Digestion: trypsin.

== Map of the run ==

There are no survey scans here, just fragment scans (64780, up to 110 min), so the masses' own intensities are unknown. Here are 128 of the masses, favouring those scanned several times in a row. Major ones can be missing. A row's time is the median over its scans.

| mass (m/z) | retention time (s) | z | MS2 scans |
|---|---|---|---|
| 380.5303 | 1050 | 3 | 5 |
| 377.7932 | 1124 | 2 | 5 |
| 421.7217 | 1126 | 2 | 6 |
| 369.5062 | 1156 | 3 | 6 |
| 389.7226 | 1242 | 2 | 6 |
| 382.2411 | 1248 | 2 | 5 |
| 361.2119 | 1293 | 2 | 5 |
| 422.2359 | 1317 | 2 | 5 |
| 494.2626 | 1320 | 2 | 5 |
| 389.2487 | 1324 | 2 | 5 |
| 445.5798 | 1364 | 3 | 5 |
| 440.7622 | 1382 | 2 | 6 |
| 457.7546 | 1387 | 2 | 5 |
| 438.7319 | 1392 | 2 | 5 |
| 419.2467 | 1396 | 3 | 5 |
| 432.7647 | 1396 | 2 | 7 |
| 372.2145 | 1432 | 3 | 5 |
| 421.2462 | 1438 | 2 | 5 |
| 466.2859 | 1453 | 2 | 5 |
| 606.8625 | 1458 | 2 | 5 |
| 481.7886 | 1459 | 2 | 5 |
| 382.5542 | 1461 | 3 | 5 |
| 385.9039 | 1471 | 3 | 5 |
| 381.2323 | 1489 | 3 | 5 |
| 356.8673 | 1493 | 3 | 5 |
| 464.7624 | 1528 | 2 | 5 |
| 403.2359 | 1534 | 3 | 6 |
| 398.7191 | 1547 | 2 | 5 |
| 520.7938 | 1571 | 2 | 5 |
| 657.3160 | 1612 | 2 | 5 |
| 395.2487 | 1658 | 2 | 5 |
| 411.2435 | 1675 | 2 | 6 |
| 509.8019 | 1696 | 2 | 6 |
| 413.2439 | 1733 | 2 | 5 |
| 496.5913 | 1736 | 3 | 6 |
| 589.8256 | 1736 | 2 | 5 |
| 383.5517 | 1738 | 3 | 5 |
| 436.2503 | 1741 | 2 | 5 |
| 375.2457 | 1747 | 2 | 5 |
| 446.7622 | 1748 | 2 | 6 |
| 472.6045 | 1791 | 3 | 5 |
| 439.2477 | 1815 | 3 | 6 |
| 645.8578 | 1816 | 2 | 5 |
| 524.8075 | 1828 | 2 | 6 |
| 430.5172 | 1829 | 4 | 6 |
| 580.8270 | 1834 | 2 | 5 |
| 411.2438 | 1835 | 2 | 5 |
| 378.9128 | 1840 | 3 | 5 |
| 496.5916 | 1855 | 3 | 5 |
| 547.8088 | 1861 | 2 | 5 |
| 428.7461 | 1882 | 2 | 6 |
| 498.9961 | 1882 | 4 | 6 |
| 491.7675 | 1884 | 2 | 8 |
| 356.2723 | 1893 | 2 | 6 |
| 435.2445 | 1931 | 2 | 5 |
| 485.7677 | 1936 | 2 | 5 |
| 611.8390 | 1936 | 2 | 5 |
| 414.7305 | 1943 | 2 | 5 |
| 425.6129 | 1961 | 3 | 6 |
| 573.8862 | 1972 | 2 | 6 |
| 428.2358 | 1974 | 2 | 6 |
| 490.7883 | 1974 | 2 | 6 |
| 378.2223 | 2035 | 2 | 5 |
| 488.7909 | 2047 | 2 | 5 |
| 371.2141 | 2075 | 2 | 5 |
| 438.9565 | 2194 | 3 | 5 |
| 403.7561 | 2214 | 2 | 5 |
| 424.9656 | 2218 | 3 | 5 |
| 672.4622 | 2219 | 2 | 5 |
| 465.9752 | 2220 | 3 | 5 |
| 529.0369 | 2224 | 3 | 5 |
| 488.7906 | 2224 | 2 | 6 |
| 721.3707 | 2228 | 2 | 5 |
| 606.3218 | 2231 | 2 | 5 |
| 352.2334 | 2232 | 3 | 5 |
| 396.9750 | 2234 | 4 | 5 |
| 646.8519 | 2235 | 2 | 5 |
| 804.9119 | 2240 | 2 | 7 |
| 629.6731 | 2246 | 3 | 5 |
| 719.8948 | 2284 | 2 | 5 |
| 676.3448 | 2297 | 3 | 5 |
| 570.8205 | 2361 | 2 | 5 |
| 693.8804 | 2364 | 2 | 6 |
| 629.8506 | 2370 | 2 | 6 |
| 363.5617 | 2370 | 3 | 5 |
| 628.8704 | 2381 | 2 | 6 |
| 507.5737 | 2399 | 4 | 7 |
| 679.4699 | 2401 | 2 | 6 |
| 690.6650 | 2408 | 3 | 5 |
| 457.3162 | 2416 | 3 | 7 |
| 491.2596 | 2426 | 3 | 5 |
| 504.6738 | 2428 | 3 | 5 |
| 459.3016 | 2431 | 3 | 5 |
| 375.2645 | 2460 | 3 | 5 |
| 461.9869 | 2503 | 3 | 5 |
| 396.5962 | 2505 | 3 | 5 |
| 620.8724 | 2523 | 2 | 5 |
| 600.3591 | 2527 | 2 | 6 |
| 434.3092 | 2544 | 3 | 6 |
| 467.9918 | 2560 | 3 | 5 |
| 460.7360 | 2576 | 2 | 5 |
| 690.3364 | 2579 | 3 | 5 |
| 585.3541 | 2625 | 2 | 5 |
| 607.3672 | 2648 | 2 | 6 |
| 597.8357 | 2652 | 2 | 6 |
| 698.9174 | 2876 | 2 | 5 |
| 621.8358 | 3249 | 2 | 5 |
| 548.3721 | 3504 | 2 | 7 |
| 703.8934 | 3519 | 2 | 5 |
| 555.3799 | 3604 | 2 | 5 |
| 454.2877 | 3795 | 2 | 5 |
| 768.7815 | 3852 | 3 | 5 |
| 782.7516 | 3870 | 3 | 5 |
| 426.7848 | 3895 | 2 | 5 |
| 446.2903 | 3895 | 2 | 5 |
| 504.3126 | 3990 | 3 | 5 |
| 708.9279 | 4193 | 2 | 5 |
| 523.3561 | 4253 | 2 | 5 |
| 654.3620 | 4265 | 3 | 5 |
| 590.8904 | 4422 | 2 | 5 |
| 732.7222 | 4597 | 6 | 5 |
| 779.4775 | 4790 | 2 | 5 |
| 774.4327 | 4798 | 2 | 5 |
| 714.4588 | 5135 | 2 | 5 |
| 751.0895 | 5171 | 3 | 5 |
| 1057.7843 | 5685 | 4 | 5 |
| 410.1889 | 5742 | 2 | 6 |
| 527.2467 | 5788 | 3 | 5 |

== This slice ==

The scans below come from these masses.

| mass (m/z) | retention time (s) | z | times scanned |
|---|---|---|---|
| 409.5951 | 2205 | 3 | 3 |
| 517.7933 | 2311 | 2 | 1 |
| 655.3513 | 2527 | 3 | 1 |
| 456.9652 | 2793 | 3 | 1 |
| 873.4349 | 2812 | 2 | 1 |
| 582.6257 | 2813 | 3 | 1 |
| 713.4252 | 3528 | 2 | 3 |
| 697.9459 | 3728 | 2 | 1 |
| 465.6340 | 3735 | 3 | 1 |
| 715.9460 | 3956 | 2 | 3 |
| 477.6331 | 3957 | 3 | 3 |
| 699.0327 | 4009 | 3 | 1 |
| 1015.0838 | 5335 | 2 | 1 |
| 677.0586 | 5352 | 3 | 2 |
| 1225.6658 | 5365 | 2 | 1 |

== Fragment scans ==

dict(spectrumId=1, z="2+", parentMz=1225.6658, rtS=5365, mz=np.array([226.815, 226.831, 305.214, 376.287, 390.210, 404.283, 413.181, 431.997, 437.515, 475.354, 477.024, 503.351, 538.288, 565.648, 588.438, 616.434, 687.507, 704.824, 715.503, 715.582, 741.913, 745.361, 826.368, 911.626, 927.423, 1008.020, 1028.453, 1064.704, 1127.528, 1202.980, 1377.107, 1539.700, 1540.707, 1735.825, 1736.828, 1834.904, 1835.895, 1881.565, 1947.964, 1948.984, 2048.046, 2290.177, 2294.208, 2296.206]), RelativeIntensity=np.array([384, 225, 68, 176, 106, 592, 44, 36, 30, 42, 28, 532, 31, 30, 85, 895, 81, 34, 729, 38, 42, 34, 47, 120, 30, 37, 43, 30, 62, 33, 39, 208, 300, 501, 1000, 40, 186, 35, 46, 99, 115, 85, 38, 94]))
Ions assigned:
mz,ion
390.210,y4
826.368,y8
927.423,y9
1028.453,y10
1127.528,y11
1539.700,y14
1735.825,y16
1834.904,y17
1947.964,y18
404.283,b1
503.351,b2
616.434,b3
715.503,b4
911.626,b6
376.287,a1
475.354,a2
588.438,a3
687.507,a4
413.181,int(PWE)
305.214,cleaved tag
1540.707,y14+i
1736.828,y16+i
1948.984,y18+i
Candidates, best first:
1) (+304.21)-VVLVPVPWEVTTSYGEGASR	99%

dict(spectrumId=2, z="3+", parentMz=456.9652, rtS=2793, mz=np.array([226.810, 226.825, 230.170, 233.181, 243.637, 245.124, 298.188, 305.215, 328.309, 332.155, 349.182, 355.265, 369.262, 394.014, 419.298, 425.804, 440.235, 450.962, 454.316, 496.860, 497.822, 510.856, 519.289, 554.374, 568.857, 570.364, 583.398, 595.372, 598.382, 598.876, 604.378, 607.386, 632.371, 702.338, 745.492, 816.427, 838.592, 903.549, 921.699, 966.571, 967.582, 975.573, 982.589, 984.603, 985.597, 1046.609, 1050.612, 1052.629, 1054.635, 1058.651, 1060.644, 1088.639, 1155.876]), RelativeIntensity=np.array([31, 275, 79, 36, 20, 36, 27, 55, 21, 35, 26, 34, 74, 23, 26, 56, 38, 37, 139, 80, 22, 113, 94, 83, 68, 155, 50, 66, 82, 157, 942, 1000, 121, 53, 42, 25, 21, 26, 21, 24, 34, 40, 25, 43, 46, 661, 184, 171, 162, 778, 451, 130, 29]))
Ions assigned:
mz,ion
349.182,y3
519.289,y5
632.371,y6
369.262,b1^2
425.804,b2^2
454.316,b3^2
510.856,b4^2
554.374,b5^2
245.124,y2-NH3
332.155,y3-NH3
450.962,prec-H2O^3
305.215,cleaved tag
Candidates, best first:
1) (+304.21)-K(+304.21)LGLSSR	90%

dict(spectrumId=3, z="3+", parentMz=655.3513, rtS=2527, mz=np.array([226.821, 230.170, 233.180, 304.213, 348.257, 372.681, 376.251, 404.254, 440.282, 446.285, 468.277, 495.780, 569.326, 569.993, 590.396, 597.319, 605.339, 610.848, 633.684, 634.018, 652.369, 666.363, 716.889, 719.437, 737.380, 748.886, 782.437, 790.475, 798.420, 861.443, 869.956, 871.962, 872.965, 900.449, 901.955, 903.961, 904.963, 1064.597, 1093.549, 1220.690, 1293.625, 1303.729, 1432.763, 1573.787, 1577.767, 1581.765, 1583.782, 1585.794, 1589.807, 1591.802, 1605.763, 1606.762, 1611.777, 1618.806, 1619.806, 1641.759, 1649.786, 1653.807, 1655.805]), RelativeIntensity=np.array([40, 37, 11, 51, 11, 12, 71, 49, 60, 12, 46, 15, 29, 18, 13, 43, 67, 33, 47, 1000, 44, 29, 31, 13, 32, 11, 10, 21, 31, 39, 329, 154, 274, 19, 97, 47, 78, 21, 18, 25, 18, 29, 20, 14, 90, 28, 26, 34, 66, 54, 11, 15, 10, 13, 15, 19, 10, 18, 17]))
Ions assigned:
mz,ion
304.213,y2^2
404.254,y4^2
1064.597,y6
1220.690,y8
610.848,y8^2
748.886,y10^2
468.277,b1
597.319,b2
900.449,b5
590.396,y2-NH3
719.437,y3-NH3
790.475,y4-NH3
1303.729,y9-CH4SO
1432.763,y10-CH4SO
716.889,y10-CH4SO^2
737.380,b4-CH4SO
1093.549,b7-CH4SO
1293.625,b9-CH4SO
440.282,a1
569.326,a2
634.018,prec-CH4SO^3
Candidates, best first:
1) (+304.21)-YEM(+15.99)GVQEAEK(+304.21)R	90%

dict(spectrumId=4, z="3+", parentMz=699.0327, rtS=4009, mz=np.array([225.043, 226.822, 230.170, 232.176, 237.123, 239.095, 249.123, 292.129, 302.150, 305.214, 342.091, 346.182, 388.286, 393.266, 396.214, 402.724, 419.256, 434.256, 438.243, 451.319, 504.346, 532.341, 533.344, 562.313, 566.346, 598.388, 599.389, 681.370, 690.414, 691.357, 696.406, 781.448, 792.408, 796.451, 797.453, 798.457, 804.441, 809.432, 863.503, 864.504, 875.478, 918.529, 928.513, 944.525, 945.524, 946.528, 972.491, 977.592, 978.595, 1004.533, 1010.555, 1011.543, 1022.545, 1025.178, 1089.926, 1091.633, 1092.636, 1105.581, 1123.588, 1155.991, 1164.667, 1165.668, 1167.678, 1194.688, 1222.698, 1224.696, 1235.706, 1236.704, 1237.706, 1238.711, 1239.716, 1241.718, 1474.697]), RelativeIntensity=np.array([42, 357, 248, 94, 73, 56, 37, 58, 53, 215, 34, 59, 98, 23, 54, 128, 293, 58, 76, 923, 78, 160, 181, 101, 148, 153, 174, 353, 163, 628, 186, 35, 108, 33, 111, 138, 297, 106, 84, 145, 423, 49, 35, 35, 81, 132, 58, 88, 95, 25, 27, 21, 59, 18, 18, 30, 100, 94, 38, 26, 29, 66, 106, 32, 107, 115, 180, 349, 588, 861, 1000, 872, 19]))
Ions assigned:
mz,ion
451.319,y1
566.346,y2
681.370,y3
809.432,y4
972.491,y5
434.256,b1
562.313,b3
691.357,b4
804.441,b5
875.478,b6
1022.545,b7
1123.588,b8
792.408,y4-NH3
396.214,y4-H2O^2
1004.533,b7-H2O
1105.581,b8-H2O
305.214,cleaved tag
Candidates, best first:
1) (+304.21)-EGAELAFTYQN(+0.98)DK(+304.21)	99%

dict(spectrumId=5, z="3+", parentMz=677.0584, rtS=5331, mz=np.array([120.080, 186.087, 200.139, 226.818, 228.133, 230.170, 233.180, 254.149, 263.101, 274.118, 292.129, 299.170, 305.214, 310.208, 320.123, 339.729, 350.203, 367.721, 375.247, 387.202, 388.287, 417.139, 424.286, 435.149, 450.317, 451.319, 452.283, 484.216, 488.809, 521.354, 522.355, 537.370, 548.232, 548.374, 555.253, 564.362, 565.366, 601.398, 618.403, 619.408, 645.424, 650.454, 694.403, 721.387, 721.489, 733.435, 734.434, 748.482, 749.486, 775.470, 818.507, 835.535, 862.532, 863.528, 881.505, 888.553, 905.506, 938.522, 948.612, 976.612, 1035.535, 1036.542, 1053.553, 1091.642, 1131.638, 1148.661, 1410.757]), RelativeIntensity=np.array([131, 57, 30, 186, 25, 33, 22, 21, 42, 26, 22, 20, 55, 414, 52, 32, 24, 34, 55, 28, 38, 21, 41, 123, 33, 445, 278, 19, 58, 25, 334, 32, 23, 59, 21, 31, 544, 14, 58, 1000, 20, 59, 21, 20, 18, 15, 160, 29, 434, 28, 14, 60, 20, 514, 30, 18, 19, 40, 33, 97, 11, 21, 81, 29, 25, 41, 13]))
Ions assigned:
mz,ion
451.319,y1
522.355,y2
619.408,y3
310.208,y3^2
734.434,y4
367.721,y4^2
881.505,y5
938.522,y6
1053.553,y7
452.283,b1
565.366,b2
749.486,b4
863.528,b5
976.612,b6
1091.642,b7
1148.661,b8
1410.757,b10
601.398,y3-H2O
1035.535,y7-H2O
1131.638,b8-NH3
424.286,a1
537.370,a2
650.454,a3
721.489,a4
835.535,a5
948.612,a6
186.087,int(AN)
200.139,int(NL-CO)
228.133,int(NL)
263.101,int(FD)
299.170,int(LAN)
320.123,int(N(+0.98)GF)
435.149,int(N(+0.98)GFD)
120.080,Imm-F
305.214,cleaved tag
Candidates, best first:
1) (+304.21)-FLLANLN(+0.98)GFDPAK(+304.21)	99%

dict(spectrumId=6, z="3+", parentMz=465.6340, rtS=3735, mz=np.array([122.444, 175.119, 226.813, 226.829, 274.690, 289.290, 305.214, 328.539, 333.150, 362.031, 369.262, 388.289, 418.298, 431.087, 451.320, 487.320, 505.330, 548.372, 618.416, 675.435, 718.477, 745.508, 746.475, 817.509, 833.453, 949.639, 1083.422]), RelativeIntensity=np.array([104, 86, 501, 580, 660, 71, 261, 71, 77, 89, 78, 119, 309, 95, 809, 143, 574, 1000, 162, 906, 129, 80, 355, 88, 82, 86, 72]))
Ions assigned:
mz,ion
451.320,y1
548.372,y2
274.690,y2^2
418.298,b1
505.330,b2
618.416,b3
675.435,b4
746.475,b5
487.320,b2-H2O
718.477,a5
305.214,cleaved tag
Candidates, best first:
1) (+304.21)-LSLGATPK(+304.21)	99%

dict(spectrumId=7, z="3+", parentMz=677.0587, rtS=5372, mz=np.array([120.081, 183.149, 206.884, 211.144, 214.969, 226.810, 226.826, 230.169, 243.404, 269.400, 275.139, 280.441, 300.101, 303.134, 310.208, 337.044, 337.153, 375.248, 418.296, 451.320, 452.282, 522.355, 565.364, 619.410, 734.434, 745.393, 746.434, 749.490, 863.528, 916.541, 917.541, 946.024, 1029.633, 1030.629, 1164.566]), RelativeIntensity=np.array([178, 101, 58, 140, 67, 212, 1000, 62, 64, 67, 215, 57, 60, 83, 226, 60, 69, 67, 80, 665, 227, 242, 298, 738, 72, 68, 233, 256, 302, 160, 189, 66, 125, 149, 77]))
The same precursor as scan 5. Recurring here: scan 5's b2, b4, b5, y1, y2, y3, y3^2 and y4.
Ions assigned:
mz,ion
451.320,y1
522.355,y2
619.410,y3
310.208,y3^2
734.434,y4
452.282,b1
565.364,b2
749.490,b4
863.528,b5
120.081,Imm-F
Candidates, best first:
1) (+304.21)-FLLANLN(+0.98)GFDPAK(+304.21)	90%

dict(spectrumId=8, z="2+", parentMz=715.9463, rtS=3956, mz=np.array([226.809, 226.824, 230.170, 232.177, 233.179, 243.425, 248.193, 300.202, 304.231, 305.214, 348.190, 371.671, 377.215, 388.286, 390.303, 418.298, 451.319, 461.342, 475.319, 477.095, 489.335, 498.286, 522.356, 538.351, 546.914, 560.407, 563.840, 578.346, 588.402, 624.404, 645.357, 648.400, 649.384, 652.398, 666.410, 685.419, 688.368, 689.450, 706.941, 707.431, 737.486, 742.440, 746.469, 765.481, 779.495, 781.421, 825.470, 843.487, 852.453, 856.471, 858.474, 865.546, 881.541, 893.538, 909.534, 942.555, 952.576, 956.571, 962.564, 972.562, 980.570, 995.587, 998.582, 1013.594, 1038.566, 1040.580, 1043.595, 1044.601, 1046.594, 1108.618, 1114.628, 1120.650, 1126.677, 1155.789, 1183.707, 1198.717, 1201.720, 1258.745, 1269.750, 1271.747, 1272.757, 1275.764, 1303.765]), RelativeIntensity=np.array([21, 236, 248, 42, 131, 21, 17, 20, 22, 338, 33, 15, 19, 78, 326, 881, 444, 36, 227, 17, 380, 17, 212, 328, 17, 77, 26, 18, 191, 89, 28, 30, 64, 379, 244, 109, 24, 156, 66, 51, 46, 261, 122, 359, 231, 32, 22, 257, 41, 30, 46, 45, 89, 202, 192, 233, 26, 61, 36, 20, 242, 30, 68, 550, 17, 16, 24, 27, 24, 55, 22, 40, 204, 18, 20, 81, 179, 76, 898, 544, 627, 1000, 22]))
Ions assigned:
mz,ion
451.319,y1
522.356,y2
685.419,y3
742.440,y4
843.487,y5
956.571,y6
1013.594,y7
418.298,b1
475.319,b2
588.402,b3
689.450,b4
746.469,b5
909.534,b6
980.570,b7
825.470,y5-H2O
995.587,y7-H2O
962.564,b7-H2O
390.303,a1
560.407,a3
881.541,a6
952.576,a7
706.941,prec-H2O^2
707.431,prec-NH3^2
305.214,cleaved tag
Candidates, best first:
1) (+304.21)-LGLTGYAK(+304.21)	99%

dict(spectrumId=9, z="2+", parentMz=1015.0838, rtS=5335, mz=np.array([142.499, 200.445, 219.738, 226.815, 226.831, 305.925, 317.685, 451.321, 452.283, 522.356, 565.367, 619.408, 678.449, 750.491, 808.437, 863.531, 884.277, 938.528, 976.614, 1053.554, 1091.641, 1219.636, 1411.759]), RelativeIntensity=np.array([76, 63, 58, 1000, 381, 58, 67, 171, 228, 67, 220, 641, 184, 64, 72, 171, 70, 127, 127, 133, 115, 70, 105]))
Same neutral mass as scan 5, at another charge and at about the same time. The peaks in common include that scan's b5, b6, b7, y1, y2, y3, y6 and y7.
Ions assigned:
mz,ion
451.321,y1
522.356,y2
619.408,y3
938.528,y6
1053.554,y7
452.283,b1
565.367,b2
678.449,b3
863.531,b5
976.614,b6
1091.641,b7
Candidates, best first:
1) (+304.21)-FLLANLN(+0.98)GFDPAK(+304.21)	90%

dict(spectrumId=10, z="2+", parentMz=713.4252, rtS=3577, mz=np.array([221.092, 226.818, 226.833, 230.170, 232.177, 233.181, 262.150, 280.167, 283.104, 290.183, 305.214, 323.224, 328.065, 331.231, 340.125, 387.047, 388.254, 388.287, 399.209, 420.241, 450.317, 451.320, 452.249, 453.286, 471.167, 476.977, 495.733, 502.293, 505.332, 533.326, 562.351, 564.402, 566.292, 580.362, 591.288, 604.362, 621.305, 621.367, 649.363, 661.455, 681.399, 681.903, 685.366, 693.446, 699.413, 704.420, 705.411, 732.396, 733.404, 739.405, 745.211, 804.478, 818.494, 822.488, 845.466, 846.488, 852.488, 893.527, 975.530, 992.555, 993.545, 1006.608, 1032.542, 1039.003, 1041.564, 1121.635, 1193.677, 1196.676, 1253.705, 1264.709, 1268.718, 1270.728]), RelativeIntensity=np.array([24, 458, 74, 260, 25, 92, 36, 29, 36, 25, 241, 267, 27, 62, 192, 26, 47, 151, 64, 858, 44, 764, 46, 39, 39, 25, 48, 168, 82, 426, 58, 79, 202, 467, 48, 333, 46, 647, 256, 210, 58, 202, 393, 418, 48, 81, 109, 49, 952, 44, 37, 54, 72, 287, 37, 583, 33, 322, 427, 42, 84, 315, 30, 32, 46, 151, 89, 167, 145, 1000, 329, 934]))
Ions assigned:
mz,ion
451.320,y1
580.362,y2
693.446,y3
822.488,y4
893.527,y5
1006.608,y6
420.241,b1
533.326,b2
604.362,b3
733.404,b4
846.488,b5
975.530,b6
562.351,y2-H2O
804.478,y4-H2O
505.332,a2
705.411,a4
818.494,a5
704.420,prec-H2O^2
305.214,cleaved tag
Candidates, best first:
1) (+304.21)-DIAEIEK(+304.21)	99%

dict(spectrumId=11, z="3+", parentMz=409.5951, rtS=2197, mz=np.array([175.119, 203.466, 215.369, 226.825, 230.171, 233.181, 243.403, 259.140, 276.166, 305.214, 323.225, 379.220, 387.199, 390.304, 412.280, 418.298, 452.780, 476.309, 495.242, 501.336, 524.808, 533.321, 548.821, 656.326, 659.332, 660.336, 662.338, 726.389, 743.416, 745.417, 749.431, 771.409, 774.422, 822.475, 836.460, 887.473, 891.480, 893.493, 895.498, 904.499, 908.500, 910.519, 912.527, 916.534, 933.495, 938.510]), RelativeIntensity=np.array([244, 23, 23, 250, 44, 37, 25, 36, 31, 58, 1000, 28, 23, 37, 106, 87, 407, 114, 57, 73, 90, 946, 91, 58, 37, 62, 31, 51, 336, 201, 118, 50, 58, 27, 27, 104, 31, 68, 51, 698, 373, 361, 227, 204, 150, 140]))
Ions assigned: -
Candidates, best first: not identified

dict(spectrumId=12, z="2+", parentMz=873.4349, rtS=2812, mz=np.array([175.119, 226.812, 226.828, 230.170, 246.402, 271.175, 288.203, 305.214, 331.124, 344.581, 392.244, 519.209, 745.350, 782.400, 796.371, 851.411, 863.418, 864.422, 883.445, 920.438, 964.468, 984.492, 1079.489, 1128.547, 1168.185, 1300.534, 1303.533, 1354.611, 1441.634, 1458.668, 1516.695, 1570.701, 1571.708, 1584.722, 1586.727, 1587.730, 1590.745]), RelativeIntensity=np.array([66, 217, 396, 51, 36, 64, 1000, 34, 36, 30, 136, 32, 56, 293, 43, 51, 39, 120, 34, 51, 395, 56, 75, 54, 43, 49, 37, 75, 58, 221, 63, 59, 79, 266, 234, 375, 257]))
Ions assigned:
mz,ion
175.119,y1
288.203,y2
863.418,y9
964.468,y10
1079.489,y11
1354.611,y13
392.244,b1
782.400,b4
883.445,b5
984.492,b6
1128.547,b8
1458.668,b12
271.175,y2-NH3
745.350,y8-NH3
1441.634,b12-NH3
864.422,prec-H2O^2
331.124,int(GTGD)
305.214,cleaved tag
Candidates, best first:
1) (+304.21)-SFQDTTGSGTGDLR	99%

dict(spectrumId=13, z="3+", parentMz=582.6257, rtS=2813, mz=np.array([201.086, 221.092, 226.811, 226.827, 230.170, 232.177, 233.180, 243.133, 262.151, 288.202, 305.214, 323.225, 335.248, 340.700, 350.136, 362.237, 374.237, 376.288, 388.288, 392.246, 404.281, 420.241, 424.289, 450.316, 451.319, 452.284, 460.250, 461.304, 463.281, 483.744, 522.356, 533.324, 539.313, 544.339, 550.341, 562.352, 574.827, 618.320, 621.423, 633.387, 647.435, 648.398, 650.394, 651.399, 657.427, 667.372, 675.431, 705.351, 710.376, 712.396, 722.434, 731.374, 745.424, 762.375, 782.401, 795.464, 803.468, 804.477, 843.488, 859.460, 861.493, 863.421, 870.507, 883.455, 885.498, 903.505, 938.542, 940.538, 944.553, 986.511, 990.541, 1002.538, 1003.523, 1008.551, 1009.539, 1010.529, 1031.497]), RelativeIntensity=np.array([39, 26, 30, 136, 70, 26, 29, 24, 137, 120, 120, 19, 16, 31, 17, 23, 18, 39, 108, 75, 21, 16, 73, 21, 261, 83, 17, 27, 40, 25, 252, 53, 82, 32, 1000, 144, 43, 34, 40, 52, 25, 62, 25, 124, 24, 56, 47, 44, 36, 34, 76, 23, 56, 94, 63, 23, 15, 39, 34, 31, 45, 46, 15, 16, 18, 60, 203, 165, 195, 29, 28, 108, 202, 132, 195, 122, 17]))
The same neutral mass as scan 12, at another charge and at about the same time. Recurring here: that scan's b1, b4, b5, y2 and y9.
Ions assigned:
mz,ion
288.202,y2
460.250,y4
618.320,y6
705.351,y7
762.375,y8
863.421,y9
392.246,b1
539.313,b2
667.372,b3
782.401,b4
883.455,b5
305.214,cleaved tag
Candidates, best first:
1) (+304.21)-SFQDTTGSGTGDLR	90%

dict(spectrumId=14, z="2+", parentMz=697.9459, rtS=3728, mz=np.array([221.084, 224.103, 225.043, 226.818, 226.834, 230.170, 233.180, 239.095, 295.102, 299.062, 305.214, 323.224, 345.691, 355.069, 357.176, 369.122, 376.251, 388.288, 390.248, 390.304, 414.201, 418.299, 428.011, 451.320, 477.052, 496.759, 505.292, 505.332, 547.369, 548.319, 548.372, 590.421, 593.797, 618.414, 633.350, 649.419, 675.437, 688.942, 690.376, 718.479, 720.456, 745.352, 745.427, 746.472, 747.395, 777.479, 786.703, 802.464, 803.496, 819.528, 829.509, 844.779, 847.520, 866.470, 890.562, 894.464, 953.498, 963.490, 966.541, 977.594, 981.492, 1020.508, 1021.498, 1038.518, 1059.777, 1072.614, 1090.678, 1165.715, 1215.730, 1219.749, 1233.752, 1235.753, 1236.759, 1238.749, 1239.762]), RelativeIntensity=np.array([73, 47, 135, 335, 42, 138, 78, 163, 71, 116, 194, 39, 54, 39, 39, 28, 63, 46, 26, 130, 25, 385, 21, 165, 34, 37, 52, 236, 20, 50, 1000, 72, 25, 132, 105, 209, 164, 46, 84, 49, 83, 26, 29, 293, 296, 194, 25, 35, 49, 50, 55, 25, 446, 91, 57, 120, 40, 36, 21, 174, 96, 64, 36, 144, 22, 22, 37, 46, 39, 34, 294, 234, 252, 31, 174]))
Same neutral mass as scan 6, at another charge and at about the same time. Recurring here: scan 6's b1, b2, b3, b4, b5, y1 and y2.
Ions assigned:
mz,ion
451.320,y1
548.372,y2
649.419,y3
720.456,y4
777.479,y5
890.562,y6
977.594,y7
418.299,b1
505.332,b2
618.414,b3
675.437,b4
746.472,b5
847.520,b6
829.509,b6-H2O
390.304,a1
590.421,a3
718.479,a5
819.528,a6
688.942,prec-H2O^2
305.214,cleaved tag
Candidates, best first:
1) (+304.21)-LSLGATPK(+304.21)	99%

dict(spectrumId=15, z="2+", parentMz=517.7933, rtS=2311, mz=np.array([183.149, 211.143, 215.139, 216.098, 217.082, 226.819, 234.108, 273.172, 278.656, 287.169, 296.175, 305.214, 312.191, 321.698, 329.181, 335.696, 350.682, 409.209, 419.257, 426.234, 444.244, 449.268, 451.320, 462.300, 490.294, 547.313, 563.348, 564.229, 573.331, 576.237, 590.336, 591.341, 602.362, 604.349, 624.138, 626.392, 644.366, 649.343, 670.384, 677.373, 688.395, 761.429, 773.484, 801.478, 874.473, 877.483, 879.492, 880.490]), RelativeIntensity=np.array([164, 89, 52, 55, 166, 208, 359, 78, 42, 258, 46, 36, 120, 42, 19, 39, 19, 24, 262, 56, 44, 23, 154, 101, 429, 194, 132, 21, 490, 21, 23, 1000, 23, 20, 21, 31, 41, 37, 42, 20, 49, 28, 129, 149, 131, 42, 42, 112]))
Ions assigned:
mz,ion
234.108,y2
444.244,y4
419.257,b1
490.294,b2
591.341,b3
688.395,b4
801.478,b5
216.098,y2-H2O
217.082,y2-NH3
329.181,y3-H2O
426.234,y4-H2O
573.331,b3-H2O
670.384,b4-H2O
462.300,a2
563.348,a3
773.484,a5
183.149,int(PI-CO)
211.143,int(PI)
215.139,int(IT)
312.191,int(TPI)
305.214,cleaved tag
Candidates, best first:
1) (+304.21)-NATPITN	95%

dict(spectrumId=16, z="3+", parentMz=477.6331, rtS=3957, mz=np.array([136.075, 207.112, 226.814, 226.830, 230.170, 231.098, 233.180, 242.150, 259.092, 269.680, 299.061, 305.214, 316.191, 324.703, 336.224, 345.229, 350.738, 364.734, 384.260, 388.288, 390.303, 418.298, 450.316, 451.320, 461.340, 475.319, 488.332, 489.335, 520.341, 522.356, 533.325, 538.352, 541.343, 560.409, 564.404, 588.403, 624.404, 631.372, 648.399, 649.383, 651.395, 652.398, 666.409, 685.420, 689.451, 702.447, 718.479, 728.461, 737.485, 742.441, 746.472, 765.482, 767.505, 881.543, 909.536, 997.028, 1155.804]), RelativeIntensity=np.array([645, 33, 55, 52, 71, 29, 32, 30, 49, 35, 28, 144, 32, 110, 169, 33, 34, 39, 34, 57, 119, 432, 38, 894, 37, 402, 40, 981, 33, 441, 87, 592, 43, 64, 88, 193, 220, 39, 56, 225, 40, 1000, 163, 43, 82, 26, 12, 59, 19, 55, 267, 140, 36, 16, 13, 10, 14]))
The same neutral mass as scan 8, in a different charge state and at about the same time. Recurring here: that scan's b3, b4, b5, b6, y1, y2, y3 and y4.
Ions assigned:
mz,ion
451.320,y1
522.356,y2
685.420,y3
742.441,y4
418.298,b1
475.319,b2
588.403,b3
689.451,b4
746.472,b5
909.536,b6
728.461,b5-H2O
390.303,a1
560.409,a3
718.479,a5
881.543,a6
136.075,Imm-Y
305.214,cleaved tag
Candidates, best first:
1) (+304.21)-LGLTGYAK(+304.21)	99%

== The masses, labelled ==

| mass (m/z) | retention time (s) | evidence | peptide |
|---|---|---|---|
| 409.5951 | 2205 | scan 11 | no label |
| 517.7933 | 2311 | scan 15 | (+304.21)-NATPITN |
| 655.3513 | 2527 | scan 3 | (+304.21)-YEM(+15.99)GVQEAEK(+304.21)R |
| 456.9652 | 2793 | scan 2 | (+304.21)-K(+304.21)LGLSSR |
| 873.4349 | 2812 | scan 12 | (+304.21)-SFQDTTGSGTGDLR |
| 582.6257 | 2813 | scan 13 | (+304.21)-SFQDTTGSGTGDLR |
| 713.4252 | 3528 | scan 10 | (+304.21)-DIAEIEK(+304.21) |
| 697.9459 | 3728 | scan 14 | (+304.21)-LSLGATPK(+304.21) |
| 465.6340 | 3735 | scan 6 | (+304.21)-LSLGATPK(+304.21) |
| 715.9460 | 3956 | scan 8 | (+304.21)-LGLTGYAK(+304.21) |
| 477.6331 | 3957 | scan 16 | (+304.21)-LGLTGYAK(+304.21) |
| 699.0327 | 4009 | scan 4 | (+304.21)-EGAELAFTYQN(+0.98)DK(+304.21) |
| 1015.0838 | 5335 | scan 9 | (+304.21)-FLLANLN(+0.98)GFDPAK(+304.21) |
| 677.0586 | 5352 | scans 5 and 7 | (+304.21)-FLLANLN(+0.98)GFDPAK(+304.21) |
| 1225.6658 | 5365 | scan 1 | (+304.21)-VVLVPVPWEVTTSYGEGASR |